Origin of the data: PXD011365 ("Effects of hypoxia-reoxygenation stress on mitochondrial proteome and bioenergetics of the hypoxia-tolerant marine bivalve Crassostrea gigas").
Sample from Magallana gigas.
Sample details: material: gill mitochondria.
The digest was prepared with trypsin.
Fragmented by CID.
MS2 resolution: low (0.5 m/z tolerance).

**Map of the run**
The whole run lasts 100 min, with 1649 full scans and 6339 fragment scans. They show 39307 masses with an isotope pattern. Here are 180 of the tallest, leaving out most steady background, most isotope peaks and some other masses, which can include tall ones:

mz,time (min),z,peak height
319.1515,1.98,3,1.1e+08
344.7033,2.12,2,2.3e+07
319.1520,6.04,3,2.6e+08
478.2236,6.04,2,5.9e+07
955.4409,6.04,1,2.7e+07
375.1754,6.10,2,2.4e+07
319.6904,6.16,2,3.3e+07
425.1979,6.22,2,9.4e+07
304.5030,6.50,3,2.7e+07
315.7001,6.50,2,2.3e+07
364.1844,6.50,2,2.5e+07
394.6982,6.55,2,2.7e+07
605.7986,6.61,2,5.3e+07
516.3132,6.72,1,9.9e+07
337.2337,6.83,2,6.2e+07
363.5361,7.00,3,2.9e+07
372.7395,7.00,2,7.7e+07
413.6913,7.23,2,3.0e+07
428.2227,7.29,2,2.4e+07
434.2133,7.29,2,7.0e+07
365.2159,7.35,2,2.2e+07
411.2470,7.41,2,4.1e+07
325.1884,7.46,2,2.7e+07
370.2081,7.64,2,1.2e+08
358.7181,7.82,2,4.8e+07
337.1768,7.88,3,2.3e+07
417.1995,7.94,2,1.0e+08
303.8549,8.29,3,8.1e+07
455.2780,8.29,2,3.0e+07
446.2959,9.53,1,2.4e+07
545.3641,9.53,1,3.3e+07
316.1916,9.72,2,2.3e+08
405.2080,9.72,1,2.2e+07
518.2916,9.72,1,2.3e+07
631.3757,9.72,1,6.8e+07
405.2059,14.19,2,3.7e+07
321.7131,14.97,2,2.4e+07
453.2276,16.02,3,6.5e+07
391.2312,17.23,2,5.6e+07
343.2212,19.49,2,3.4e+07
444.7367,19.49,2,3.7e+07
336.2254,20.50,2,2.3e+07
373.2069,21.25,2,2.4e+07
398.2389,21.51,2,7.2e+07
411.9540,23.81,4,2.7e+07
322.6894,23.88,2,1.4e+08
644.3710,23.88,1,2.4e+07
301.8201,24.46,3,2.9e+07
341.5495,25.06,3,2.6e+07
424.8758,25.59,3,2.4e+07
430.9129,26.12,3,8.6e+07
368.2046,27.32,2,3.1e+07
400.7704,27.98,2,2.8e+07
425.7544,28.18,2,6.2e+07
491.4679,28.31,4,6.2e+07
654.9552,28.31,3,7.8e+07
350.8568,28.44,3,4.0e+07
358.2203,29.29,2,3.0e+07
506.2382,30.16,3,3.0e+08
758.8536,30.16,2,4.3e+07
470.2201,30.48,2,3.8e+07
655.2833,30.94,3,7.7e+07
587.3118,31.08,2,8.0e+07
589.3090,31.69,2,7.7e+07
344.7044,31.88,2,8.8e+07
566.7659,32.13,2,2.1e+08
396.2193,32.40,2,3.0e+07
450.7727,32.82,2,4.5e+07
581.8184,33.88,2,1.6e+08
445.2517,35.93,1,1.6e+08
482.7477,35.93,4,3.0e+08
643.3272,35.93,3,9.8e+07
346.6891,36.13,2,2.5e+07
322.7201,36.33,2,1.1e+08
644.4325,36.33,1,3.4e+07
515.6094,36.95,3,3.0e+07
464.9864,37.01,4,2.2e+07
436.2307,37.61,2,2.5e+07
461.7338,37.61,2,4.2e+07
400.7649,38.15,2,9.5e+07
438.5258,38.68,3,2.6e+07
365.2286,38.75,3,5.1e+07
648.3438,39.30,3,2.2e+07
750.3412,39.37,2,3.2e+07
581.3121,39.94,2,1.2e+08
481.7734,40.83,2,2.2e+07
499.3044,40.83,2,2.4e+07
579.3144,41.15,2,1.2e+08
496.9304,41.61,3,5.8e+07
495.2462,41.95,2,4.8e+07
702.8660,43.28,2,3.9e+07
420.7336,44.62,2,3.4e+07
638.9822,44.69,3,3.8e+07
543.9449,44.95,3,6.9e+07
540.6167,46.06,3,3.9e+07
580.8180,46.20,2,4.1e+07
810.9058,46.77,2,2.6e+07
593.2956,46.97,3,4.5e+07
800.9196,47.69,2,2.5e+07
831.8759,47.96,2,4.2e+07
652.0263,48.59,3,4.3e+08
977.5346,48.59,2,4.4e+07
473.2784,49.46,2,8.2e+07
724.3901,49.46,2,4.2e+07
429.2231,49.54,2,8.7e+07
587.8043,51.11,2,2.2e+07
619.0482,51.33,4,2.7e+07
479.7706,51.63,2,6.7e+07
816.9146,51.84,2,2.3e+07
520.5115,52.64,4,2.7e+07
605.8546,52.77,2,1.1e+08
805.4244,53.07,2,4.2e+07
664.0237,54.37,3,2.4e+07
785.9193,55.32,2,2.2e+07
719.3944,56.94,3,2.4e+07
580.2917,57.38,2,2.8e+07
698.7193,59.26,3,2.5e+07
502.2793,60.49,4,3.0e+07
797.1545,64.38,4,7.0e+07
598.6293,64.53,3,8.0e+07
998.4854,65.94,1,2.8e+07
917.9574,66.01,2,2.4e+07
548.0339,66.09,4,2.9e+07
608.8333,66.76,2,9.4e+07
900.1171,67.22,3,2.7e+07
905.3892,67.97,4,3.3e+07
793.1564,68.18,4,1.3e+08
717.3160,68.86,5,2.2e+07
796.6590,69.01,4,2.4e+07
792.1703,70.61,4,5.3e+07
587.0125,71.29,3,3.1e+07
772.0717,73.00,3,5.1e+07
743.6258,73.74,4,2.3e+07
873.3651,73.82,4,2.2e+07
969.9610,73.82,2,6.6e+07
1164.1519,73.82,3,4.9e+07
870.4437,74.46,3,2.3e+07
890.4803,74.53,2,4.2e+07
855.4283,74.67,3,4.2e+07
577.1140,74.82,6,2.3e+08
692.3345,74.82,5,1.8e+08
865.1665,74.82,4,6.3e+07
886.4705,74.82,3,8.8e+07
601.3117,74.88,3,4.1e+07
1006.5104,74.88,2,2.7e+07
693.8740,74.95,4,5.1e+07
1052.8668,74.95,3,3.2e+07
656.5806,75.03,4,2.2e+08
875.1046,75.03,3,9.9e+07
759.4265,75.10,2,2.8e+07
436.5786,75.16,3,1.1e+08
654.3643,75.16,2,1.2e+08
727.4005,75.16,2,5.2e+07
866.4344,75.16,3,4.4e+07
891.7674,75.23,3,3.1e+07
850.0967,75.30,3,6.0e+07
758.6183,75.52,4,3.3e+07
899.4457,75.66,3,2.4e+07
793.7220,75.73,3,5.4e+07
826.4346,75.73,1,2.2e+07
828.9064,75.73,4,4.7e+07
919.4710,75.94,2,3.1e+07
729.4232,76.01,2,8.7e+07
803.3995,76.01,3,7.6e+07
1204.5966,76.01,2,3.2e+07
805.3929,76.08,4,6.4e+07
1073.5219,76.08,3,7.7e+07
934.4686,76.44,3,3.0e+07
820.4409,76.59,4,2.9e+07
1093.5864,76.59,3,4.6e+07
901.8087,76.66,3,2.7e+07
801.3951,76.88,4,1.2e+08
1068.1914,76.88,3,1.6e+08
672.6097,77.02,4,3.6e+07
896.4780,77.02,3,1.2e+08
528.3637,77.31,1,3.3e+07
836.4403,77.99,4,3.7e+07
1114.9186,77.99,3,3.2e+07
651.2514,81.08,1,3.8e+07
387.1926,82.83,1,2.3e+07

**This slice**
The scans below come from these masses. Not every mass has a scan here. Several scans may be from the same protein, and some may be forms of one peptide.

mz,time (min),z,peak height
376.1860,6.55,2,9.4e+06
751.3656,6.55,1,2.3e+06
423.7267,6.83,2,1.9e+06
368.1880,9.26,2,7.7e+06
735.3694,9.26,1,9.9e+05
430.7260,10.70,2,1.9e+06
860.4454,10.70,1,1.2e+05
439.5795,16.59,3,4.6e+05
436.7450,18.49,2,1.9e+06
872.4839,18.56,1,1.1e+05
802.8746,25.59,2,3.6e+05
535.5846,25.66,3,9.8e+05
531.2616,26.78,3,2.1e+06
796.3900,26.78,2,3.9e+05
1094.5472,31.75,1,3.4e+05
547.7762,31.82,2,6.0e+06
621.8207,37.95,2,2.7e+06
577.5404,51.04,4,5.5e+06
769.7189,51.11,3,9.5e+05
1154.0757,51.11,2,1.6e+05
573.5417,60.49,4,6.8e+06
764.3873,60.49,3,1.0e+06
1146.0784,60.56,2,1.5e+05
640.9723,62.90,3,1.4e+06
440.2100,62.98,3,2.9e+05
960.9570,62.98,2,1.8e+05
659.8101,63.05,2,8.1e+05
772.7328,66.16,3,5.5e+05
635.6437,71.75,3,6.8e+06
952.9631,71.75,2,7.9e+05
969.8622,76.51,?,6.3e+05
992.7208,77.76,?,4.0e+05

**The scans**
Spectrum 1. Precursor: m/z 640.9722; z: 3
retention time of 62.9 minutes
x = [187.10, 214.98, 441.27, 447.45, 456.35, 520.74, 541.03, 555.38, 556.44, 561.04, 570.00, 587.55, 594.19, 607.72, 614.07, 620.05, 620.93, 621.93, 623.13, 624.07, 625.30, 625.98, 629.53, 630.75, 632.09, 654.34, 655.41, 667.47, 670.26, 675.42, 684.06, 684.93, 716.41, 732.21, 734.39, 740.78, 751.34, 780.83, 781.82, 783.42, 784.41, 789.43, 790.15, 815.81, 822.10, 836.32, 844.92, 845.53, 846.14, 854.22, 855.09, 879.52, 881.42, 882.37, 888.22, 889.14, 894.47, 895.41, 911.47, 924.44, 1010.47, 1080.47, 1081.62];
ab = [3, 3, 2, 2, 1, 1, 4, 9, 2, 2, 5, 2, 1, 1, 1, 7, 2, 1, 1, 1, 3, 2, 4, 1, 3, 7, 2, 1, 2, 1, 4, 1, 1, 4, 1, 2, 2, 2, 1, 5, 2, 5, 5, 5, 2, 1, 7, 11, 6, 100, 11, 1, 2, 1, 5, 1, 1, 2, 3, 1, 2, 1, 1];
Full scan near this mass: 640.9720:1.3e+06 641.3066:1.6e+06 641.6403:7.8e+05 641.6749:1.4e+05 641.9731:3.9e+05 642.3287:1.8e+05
Best match: TLEDKFFEQEVNFM[+15.9949]K
Reliability: 0.99
Also possible: none
Peak identities:
a2+: 187.10
y4+: 555.38
y4+ 13C: 556.44
b10-H2O++: 625.30
y5+: 654.34
y5+ 13C: 655.41
b11++: 684.06
b12++: 740.78
y6+: 783.42
y6+ 13C: 784.41
y12++: 789.43
y13-H2O++: 844.92
y13++: 854.22
b14++: 888.22
y7+: 911.47
b8+: 1010.47

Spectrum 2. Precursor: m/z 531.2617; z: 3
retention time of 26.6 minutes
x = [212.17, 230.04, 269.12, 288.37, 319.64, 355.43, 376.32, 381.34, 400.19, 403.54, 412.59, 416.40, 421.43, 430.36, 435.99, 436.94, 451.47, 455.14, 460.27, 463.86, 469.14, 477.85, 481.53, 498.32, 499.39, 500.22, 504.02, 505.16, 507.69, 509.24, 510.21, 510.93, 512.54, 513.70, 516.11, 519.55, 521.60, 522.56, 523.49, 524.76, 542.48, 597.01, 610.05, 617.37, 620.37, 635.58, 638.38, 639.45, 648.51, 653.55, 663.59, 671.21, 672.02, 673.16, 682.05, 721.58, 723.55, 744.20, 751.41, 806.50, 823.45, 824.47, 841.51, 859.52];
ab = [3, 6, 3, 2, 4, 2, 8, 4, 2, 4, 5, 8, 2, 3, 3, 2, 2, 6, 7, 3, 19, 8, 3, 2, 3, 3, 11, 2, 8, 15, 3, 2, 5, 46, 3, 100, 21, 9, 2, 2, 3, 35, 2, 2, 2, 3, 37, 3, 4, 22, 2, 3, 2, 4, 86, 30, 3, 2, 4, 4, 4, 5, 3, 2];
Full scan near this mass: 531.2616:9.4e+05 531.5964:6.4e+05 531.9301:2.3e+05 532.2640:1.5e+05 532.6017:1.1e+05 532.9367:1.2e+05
Best match: DNGIRPSTIEQM[+15.9949]SK
Reliability: 0.99
Also possible: none
Peak identities:
b2-H2O+: 212.17
b2+: 230.04
y6++: 376.32
y3+: 381.34
b4+: 400.19
b9++: 477.85
y4+: 509.24
y4+ 13C: 510.21
y10++: 597.01
y5-H2O+: 620.37
y5+: 638.38
y5+ 13C: 639.45
y11++ or b6+: 653.55
y12++: 682.05
y6+: 751.41
b8+: 841.51

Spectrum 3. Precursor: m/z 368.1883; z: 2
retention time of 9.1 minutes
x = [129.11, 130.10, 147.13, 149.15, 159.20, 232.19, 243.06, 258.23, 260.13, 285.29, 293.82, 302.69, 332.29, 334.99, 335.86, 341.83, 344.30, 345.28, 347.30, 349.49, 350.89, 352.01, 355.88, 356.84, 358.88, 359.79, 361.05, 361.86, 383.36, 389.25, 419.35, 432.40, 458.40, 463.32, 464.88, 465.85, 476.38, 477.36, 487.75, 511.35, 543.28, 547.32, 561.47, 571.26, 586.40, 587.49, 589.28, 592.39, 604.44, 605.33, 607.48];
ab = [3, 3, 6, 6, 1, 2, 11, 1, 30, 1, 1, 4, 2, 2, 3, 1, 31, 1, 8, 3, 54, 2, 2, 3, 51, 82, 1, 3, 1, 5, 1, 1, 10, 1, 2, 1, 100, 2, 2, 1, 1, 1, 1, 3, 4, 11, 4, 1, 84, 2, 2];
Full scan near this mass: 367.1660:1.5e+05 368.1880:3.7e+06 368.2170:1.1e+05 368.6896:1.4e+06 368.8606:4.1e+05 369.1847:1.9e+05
Best match: AGMESLK
Reliability: 0.98
Also possible: none
Peak identities:
y1+: 147.13
b3-NH3+ or y2-NH3+: 243.06
b3+: 260.13
y3+: 347.30
p-H2O++: 358.88
b4+: 389.25
y4-H2O+: 458.40
y4+: 476.38
y4+ 13C: 477.36
b6-H2O+: 571.26
b6+: 589.28
y5+: 607.48

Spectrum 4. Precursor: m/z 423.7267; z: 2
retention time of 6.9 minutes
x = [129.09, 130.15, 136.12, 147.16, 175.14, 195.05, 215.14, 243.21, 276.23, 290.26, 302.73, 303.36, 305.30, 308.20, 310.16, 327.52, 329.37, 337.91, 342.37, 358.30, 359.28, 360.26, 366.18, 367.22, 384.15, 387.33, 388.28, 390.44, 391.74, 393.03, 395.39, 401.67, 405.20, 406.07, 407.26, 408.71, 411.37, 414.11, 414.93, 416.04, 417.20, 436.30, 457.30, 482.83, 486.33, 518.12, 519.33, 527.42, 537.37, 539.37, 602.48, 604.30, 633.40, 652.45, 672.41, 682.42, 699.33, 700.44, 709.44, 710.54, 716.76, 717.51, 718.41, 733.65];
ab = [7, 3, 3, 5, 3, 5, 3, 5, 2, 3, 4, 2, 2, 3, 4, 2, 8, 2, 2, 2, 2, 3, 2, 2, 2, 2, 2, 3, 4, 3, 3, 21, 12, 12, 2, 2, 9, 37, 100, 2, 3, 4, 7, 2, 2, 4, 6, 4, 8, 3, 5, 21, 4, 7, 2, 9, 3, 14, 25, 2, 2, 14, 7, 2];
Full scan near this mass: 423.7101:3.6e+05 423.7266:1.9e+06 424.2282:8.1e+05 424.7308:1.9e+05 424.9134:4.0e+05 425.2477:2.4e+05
Best match: HGIQTYK
Reliability: 0.99
Also possible: none
Peak identities:
immonium Y: 136.12
y1+: 147.16
b2+: 195.05
b3-H2O+: 290.26
b3+: 308.20
y2+: 310.16
y3+: 411.37
p-H2O++: 414.93
b4+: 436.30
b5-H2O+: 519.33
b5+: 537.37
y4+: 539.37
y5+: 652.45
a6+: 672.41
b6-H2O+: 682.42
b6+: 700.44
y6+: 709.44
y6+ 13C: 710.54

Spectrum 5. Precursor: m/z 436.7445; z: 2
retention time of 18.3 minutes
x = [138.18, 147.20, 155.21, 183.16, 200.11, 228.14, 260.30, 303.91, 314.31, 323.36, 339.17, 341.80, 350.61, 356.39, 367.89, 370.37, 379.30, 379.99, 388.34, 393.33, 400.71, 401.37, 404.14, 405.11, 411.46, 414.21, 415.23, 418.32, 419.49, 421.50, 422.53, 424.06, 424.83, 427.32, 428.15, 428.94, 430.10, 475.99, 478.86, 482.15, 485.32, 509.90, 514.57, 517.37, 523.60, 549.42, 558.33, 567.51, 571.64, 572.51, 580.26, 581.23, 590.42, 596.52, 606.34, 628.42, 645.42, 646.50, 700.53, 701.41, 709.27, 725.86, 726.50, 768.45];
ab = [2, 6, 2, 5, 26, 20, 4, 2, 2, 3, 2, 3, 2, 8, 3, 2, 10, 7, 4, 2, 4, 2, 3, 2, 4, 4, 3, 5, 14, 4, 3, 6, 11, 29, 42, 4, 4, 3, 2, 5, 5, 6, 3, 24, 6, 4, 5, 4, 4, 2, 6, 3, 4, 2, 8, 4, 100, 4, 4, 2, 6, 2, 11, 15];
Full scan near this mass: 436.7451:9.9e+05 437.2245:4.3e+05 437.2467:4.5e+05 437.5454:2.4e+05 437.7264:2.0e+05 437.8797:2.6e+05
Best match: NLQEQIK
Reliability: 0.99
Also possible: none
Peak identities:
y1+: 147.20
a2+: 200.11
b2+: 228.14
y2+: 260.30
b3-NH3+: 339.17
y3-H2O+: 370.37
y3+: 388.34
p-H2O++: 428.15
b4+: 485.32
y4+: 517.37
y5-NH3+: 628.42
y5+: 645.42
y5+ 13C: 646.50
b6+: 726.50

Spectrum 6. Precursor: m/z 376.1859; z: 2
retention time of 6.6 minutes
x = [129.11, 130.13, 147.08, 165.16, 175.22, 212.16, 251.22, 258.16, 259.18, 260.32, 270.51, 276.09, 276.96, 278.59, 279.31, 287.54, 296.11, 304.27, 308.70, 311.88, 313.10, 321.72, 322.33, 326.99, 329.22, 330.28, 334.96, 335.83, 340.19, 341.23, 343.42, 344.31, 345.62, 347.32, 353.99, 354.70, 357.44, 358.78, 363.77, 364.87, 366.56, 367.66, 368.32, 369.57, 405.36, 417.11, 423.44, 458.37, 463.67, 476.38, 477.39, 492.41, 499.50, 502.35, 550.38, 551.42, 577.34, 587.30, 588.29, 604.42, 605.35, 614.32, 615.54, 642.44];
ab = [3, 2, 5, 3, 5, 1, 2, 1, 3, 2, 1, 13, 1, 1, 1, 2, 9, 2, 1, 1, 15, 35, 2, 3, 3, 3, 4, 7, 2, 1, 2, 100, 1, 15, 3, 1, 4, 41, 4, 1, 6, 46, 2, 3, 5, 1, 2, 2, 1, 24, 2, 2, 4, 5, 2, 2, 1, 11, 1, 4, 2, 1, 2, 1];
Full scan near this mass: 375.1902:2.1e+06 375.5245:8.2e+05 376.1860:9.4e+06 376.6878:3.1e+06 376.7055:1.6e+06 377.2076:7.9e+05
Against scan 3, the neutral mass is about 16.00 Da heavier. Shared peaks include that scan's y1+, y3+ and y4+. Shifted by that mass: that scan's b3+ to 276.09, b4+ to 405.36.
Best match: AGM[+15.9949]ESLK
Reliability: 0.99
Also possible: none
Peak identities:
y1+: 147.08
b3+: 276.09
y3-H2O+: 329.22
y3+: 347.32
p-H2O++: 367.66
b4+: 405.36
y4+: 476.38
y4+ 13C: 477.39
b6-H2O+: 587.30
b6-H2O+ 13C: 588.29

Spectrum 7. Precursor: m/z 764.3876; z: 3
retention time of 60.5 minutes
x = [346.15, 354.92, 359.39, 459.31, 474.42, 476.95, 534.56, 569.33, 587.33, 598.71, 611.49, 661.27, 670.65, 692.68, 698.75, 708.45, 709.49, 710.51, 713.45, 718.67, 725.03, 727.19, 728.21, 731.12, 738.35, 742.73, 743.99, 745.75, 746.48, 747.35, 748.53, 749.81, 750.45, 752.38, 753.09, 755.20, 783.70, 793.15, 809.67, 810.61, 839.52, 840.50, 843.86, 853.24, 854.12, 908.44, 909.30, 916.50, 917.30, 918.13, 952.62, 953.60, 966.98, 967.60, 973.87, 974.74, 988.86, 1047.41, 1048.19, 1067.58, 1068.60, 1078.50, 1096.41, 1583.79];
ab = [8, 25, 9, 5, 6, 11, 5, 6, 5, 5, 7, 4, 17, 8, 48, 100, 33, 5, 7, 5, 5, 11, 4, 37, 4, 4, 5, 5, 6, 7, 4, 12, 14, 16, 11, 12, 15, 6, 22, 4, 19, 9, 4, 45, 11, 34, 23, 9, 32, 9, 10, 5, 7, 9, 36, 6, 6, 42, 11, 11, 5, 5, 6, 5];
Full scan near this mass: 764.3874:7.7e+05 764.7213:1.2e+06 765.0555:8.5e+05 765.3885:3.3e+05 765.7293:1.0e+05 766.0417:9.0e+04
Best match: TPFLQSGTTYKDLMPHDLAR
Reliability: 0.99
Also possible: none
Peak identities:
b3+: 346.15
y6++: 354.92
y3+: 359.39
b4+: 459.31
y4+: 474.42
y8++: 476.95
b5+: 587.33
y10++: 598.71
y5+: 611.49
b12++: 670.65
y18+++: 698.75
y6+: 708.45
y6+ 13C: 709.49
b7-H2O+: 713.45
b13++: 727.19
b14-H2O++: 783.70
y14++: 809.67
y7+: 839.52
y7+ 13C: 840.50
y15++: 853.24
b9-NH3+: 916.50
y16++: 917.30
y8+: 952.62
y8+ 13C: 953.60
b17++: 966.98
y17++: 973.87
y18++: 1047.41
y9+: 1067.58
y9+ 13C: 1068.60
b10-H2O+: 1078.50
b10+: 1096.41
b14+: 1583.79

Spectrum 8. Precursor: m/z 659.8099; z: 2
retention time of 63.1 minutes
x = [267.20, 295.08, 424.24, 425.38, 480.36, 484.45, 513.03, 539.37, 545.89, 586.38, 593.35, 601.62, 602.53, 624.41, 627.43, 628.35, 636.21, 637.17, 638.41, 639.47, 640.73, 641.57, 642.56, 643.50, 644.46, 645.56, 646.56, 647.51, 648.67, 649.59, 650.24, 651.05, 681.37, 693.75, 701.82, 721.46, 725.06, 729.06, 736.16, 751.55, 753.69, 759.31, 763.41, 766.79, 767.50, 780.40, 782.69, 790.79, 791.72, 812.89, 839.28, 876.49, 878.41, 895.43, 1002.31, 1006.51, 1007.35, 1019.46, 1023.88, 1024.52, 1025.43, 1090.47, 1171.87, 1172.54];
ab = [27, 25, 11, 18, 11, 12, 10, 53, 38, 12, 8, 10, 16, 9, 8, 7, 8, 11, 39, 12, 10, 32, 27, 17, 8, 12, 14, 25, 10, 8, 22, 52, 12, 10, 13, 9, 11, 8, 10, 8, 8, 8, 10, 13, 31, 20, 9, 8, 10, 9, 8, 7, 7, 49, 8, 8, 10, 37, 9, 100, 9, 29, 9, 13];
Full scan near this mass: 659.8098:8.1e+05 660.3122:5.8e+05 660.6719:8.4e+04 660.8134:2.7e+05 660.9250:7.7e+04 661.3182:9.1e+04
Best match: FFEQEVNFMK
Reliability: 0.99
Also possible: none
Peak identities:
a2+: 267.20
b2+: 295.08
b3+: 424.24
y3+: 425.38
y8++: 513.03
y4+: 539.37
y9++: 586.38
y5+: 638.41
y5+ 13C: 639.47
p-H2O++: 651.05
b5+: 681.37
b6-NH3+: 763.41
y6+: 767.50
b6+: 780.40
b7-H2O+: 876.49
y7-NH3+: 878.41
y7+: 895.43
y8-H2O+: 1006.51
y8+: 1024.52
y8+ 13C: 1025.43
b9+: 1172.54

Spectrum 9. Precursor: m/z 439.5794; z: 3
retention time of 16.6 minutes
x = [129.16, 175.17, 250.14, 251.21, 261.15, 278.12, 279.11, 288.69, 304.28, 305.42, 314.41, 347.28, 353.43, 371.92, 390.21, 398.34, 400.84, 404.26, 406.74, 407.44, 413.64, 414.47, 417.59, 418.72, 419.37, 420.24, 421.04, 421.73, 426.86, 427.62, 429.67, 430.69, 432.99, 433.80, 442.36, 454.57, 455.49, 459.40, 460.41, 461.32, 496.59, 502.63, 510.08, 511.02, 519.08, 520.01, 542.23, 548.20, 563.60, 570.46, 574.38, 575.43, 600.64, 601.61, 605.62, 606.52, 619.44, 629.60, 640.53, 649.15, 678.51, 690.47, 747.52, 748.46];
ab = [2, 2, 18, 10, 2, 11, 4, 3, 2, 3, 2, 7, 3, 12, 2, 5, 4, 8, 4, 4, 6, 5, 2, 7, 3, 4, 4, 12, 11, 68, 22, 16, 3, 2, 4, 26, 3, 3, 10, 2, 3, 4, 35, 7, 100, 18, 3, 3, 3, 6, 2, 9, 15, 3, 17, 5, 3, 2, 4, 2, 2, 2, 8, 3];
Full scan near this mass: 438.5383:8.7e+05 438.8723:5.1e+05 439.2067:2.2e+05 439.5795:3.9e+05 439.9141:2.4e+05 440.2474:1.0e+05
Best match: RATLKGDDLTAR
Reliability: 0.90
Also possible: none
Peak identities:
a1+: 129.16
y1+: 175.17
b6++: 314.41
y3+: 347.28
b7++: 371.92
b8++ or y8-H2O++: 429.67
y4+: 460.41
y4+ 13C: 461.32
b5+: 570.46
y5+: 575.43
y6+: 690.47
y7+: 747.52
y7+ 13C: 748.46

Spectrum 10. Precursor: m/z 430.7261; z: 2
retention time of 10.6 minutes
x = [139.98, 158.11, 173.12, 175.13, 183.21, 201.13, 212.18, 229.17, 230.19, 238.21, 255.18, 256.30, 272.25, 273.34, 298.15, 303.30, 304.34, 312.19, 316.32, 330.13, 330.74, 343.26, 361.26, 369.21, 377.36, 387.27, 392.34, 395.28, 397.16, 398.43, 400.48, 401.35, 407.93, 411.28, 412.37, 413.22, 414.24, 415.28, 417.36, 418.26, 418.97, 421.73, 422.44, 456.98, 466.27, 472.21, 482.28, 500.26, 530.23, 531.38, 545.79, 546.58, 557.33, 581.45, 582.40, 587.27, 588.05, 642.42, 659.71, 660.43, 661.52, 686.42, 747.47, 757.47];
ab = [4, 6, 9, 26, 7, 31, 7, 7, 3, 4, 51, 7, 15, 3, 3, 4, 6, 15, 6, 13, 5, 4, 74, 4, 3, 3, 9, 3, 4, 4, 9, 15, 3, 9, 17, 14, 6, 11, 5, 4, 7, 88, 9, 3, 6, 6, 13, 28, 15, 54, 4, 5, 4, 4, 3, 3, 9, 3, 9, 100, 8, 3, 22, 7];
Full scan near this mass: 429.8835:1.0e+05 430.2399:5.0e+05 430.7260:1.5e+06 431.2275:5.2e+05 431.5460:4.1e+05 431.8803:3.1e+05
Best match: LSEVAGER
Reliability: 0.90
Also possible: none
Peak identities:
y1-NH3+: 158.11
a2+: 173.12
y1+: 175.13
b2-H2O+: 183.21
b2+: 201.13
y2+: 304.34
b3-H2O+: 312.19
b3+: 330.13
y3-H2O+: 343.26
y3+: 361.26
b4-H2O+: 411.28
y4-NH3+: 415.28
p-H2O++: 421.73
b5-H2O+: 482.28
b5+: 500.26
y5+: 531.38
b6+: 557.33
y6-H2O+: 642.42
y6+: 660.43
y6+ 13C: 661.52
b7+: 686.42
y7+: 747.47

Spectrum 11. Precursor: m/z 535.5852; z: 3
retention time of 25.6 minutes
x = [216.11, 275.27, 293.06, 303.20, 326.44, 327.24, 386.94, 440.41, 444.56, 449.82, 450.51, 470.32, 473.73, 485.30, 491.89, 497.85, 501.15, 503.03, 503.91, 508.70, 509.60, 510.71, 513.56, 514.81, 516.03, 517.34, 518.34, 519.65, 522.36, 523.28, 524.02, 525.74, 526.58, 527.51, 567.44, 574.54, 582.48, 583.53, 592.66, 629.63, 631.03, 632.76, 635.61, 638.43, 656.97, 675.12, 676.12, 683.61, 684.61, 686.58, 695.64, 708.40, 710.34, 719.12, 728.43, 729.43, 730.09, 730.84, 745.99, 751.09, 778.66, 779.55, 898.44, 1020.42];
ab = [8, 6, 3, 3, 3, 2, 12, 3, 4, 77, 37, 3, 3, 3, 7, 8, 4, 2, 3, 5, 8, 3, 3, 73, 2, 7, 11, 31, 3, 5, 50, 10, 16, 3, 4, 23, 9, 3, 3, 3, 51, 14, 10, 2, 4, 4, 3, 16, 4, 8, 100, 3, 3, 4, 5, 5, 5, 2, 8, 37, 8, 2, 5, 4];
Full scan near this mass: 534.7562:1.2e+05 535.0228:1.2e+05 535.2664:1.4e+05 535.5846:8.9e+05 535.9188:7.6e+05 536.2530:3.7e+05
Best match: NTELSNSYEYEKK
Reliability: 0.98
Also possible: none
Peak identities:
b2+: 216.11
y2+: 275.27
y7++: 473.73
y12+++: 497.85
b9++: 519.65
y4+: 567.44
y9++: 574.54
y10++: 631.03
y11-H2O++: 686.58
y11++: 695.64
y12++: 745.99

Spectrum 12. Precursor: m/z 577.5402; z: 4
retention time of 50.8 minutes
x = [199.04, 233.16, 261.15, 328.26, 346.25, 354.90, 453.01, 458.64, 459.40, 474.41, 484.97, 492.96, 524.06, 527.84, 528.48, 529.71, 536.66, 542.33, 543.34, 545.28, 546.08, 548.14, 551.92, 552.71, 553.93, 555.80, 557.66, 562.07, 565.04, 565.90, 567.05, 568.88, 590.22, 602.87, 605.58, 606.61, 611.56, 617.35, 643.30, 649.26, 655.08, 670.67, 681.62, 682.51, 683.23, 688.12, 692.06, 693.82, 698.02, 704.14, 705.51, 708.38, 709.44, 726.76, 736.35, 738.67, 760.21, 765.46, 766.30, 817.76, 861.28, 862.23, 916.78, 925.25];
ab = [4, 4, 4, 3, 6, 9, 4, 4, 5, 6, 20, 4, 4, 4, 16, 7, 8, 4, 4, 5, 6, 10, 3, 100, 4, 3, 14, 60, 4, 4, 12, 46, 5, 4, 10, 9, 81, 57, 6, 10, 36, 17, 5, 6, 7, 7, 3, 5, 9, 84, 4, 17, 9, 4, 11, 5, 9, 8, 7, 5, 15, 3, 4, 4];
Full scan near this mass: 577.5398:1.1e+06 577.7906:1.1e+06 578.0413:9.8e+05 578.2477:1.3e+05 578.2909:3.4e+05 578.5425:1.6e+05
Against scan 7, this peptide measures about 15.99 Da heavier. Recurring here: scan 7's b3+, b4+, b12++, y4+, y5+, y6+ and y6++. Shifted by that mass, divided by the ion's charge: that scan's y8++ to 484.97, y15++ to 861.28, y18+++ to 704.14.
Best match: TPFLQSGTTYKDLM[+15.9949]PHDLAR
Reliability: 0.99
Also possible: none
Peak identities:
b2+: 199.04
b3-H2O+: 328.26
b3+: 346.25
y6++: 354.90
b4+: 459.40
y4+: 474.41
y8++: 484.97
y5+: 611.56
y16+++: 617.35
y17+++: 655.08
b12++: 670.67
y18+++: 704.14
y6+: 708.38
y6+ 13C: 709.44
y19+++: 736.35
y15++: 861.28

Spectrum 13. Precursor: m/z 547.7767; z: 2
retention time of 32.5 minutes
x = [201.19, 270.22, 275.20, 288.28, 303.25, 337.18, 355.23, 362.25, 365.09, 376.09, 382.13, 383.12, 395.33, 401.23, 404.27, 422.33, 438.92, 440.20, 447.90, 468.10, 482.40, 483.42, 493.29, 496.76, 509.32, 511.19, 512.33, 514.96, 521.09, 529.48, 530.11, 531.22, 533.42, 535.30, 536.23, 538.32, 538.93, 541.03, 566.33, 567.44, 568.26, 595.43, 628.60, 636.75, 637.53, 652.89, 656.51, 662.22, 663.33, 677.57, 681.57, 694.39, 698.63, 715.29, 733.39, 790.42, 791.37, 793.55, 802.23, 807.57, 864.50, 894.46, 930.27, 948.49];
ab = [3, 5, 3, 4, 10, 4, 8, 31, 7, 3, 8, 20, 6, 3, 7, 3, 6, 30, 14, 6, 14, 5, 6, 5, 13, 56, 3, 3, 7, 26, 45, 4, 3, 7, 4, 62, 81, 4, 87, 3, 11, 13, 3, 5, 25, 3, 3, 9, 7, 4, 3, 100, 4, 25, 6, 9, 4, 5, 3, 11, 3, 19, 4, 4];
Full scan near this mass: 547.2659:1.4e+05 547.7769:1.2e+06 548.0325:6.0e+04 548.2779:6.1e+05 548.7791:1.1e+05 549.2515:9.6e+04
Best match: EASLGAGFSQK
Reliability: 0.99
Also possible: none
Peak identities:
b2+: 201.19
b3-H2O+: 270.22
y2+: 275.20
b3+: 288.28
y3+: 362.25
b4-H2O+: 383.12
b4+: 401.23
y8++: 404.27
b5-H2O+: 440.20
y9++: 447.90
y4+: 509.32
p-H2O++: 538.93
y5+: 566.33
y5+ 13C: 567.44
b7-H2O+: 568.26
y6+: 637.53
y7+: 694.39
b8-H2O+: 715.29
b8+: 733.39
y8-NH3+: 790.42
y8-NH3+ 13C: 791.37
y8+: 807.57
y9+: 894.46

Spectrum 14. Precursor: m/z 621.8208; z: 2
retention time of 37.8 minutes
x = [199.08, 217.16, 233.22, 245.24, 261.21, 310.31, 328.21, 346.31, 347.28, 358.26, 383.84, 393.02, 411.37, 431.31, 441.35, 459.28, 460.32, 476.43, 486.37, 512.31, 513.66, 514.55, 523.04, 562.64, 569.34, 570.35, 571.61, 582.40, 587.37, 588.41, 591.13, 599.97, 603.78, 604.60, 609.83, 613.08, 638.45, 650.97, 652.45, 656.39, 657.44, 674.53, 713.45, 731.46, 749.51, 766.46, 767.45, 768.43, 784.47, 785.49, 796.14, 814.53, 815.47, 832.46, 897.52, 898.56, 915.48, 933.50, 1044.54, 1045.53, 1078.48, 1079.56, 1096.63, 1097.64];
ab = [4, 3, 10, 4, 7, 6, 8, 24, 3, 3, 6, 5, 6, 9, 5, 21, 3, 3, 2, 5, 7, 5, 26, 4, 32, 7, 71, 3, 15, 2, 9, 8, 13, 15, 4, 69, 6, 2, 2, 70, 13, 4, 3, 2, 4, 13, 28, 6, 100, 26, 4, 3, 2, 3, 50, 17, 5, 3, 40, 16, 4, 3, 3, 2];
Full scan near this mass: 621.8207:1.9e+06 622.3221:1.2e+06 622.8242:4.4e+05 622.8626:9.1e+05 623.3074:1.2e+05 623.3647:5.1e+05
Against scan 7, this peptide measures about 1048.51 Da lighter. Shared peaks include that scan's b3+, b4+, b5+ and b10+. Shifted by that mass, divided by the ion's charge: scan 7's y18++ to 523.04 (y9++ here).
Best match: TPFLQSGTTYK
Reliability: 0.99
Also possible: none
Peak identities:
b2+: 199.08
y2+: 310.31
b3-H2O+: 328.21
b3+: 346.31
y3+: 411.37
a4+: 431.31
b4-H2O+: 441.35
b4+: 459.28
b4+ 13C: 460.32
y4+: 512.31
y9++: 523.04
y5+: 569.34
y10++: 571.61
b5+: 587.37
b5+ 13C: 588.41
p-H2O++: 613.08
y6-H2O+: 638.45
y6+: 656.39
y6+ 13C: 657.44
b6+: 674.53
b7-H2O+: 713.45
b7+: 731.46
y7-H2O+: 766.46
y7-NH3+: 767.45
y7-NH3+ 13C: 768.43
y7+: 784.47
y7+ 13C: 785.49
b8-H2O+: 814.53
b8+: 832.46
y8+: 897.52
y8+ 13C: 898.56
b9-H2O+: 915.48
b9+: 933.50
y9+: 1044.54
y9+ 13C: 1045.53
b10-H2O+: 1078.48
b10+: 1096.63
b10+ 13C: 1097.64

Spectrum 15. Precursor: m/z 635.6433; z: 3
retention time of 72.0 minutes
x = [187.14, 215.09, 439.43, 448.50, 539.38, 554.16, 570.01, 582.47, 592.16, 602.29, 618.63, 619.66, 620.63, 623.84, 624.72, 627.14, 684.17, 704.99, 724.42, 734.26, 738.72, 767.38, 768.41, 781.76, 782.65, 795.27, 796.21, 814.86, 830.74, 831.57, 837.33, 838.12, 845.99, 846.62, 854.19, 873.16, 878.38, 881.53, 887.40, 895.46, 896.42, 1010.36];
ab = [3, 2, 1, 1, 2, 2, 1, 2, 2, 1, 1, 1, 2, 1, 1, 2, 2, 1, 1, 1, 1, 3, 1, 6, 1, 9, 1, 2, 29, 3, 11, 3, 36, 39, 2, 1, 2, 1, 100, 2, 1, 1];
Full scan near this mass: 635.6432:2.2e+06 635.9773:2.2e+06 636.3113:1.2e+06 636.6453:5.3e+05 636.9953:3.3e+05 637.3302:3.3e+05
Relative to scan 1, this peptide measures about 15.99 Da lighter. Shifted by that mass, divided by the ion's charge: scan 1's y6+ to 767.38, y12++ to 781.76, y13++ to 845.99.
Best match: TLEDKFFEQEVNFMK
Reliability: 0.99
Also possible: none
Peak identities:
a2+: 187.14
b2+: 215.09
y6+: 767.38
y6+ 13C: 768.41
y12++: 781.76
y13-H2O++ or y13-NH3++: 837.33
y13++: 845.99

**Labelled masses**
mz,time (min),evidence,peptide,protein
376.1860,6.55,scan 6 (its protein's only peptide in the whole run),AGM[+15.9949]ESLK,Protein numb (K1PY08) (rests on one peptide)
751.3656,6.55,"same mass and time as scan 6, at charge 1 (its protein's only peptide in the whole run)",AGM[+15.9949]ESLK,Protein numb (K1PY08) (rests on one peptide)
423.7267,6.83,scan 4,HGIQTYK,Membrane insertase YidC/Oxa/ALB C-terminal domain-containing protein (A0A8W8K3Z8)
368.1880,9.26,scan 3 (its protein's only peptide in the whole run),AGMESLK,Protein numb (K1PY08) (rests on one peptide)
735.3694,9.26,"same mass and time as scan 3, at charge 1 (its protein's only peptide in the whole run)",AGMESLK,Protein numb (K1PY08) (rests on one peptide)
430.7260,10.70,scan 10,LSEVAGER,Mitochondria-eating protein (A0A8W8KW81)
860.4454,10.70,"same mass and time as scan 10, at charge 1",LSEVAGER,Mitochondria-eating protein (A0A8W8KW81)
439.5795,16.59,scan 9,RATLKGDDLTAR,Membrane insertase YidC/Oxa/ALB C-terminal domain-containing protein (A0A8W8K3Z8)
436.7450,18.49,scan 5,NLQEQIK,Mitochondria-eating protein (A0A8W8KW81)
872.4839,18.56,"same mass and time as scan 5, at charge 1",NLQEQIK,Mitochondria-eating protein (A0A8W8KW81)
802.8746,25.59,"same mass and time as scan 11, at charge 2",NTELSNSYEYEKK,Mitochondria-eating protein (A0A8W8KW81)
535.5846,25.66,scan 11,NTELSNSYEYEKK,Mitochondria-eating protein (A0A8W8KW81)
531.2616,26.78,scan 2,DNGIRPSTIEQM[+15.9949]SK,acetyl-CoA C-acyltransferase (A0A8W8KQB7)
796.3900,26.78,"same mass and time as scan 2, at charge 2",DNGIRPSTIEQM[+15.9949]SK,acetyl-CoA C-acyltransferase (A0A8W8KQB7)
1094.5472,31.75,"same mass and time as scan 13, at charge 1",EASLGAGFSQK,acetyl-CoA C-acyltransferase (A0A8W8KQB7)
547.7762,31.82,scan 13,EASLGAGFSQK,acetyl-CoA C-acyltransferase (A0A8W8KQB7)
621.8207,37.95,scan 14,TPFLQSGTTYK,acetyl-CoA C-acyltransferase (A0A8W8KQB7)
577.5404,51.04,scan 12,TPFLQSGTTYKDLM[+15.9949]PHDLAR,acetyl-CoA C-acyltransferase (A0A8W8KQB7)
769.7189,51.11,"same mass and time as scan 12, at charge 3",TPFLQSGTTYKDLM[+15.9949]PHDLAR,acetyl-CoA C-acyltransferase (A0A8W8KQB7)
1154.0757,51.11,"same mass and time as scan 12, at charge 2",TPFLQSGTTYKDLM[+15.9949]PHDLAR,acetyl-CoA C-acyltransferase (A0A8W8KQB7)
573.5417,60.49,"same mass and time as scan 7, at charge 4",TPFLQSGTTYKDLMPHDLAR,acetyl-CoA C-acyltransferase (A0A8W8KQB7)
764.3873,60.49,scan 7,TPFLQSGTTYKDLMPHDLAR,acetyl-CoA C-acyltransferase (A0A8W8KQB7)
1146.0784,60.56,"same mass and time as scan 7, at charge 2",TPFLQSGTTYKDLMPHDLAR,acetyl-CoA C-acyltransferase (A0A8W8KQB7)
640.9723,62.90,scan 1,TLEDKFFEQEVNFM[+15.9949]K,V-type proton ATPase subunit (A0A8W8K2T6)
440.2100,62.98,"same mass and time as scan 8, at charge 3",FFEQEVNFMK,V-type proton ATPase subunit (A0A8W8K2T6)
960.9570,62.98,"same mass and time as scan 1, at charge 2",TLEDKFFEQEVNFM[+15.9949]K,V-type proton ATPase subunit (A0A8W8K2T6)
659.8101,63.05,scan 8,FFEQEVNFMK,V-type proton ATPase subunit (A0A8W8K2T6)
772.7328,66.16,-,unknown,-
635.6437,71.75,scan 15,TLEDKFFEQEVNFMK,V-type proton ATPase subunit (A0A8W8K2T6)
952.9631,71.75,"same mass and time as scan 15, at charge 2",TLEDKFFEQEVNFMK,V-type proton ATPase subunit (A0A8W8K2T6)
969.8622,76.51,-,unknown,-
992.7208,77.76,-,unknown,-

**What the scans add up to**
- Scans 1, 8 and 15: 2 peptides of V-type proton ATPase subunit (A0A8W8K2T6, Magallana gigas). These scans cover residues 290-304 of its 352 residues.
- Scans 2, 7, 12, 13 and 14: 4 peptides of acetyl-CoA C-acyltransferase (A0A8W8KQB7, Magallana gigas). These scans cover residues 53-72, 109-119 and 271-284 of its 468 residues.
- Scans 4 and 9: 2 peptides of Membrane insertase YidC/Oxa/ALB C-terminal domain-containing protein (A0A8W8K3Z8, Magallana gigas). These scans cover residues 201-212 and 225-231 of its 439 residues.
- Scans 5, 10 and 11: 3 peptides of Mitochondria-eating protein (A0A8W8KW81, Magallana gigas). These scans cover residues 483-489, 516-528 and 537-544 of its 751 residues.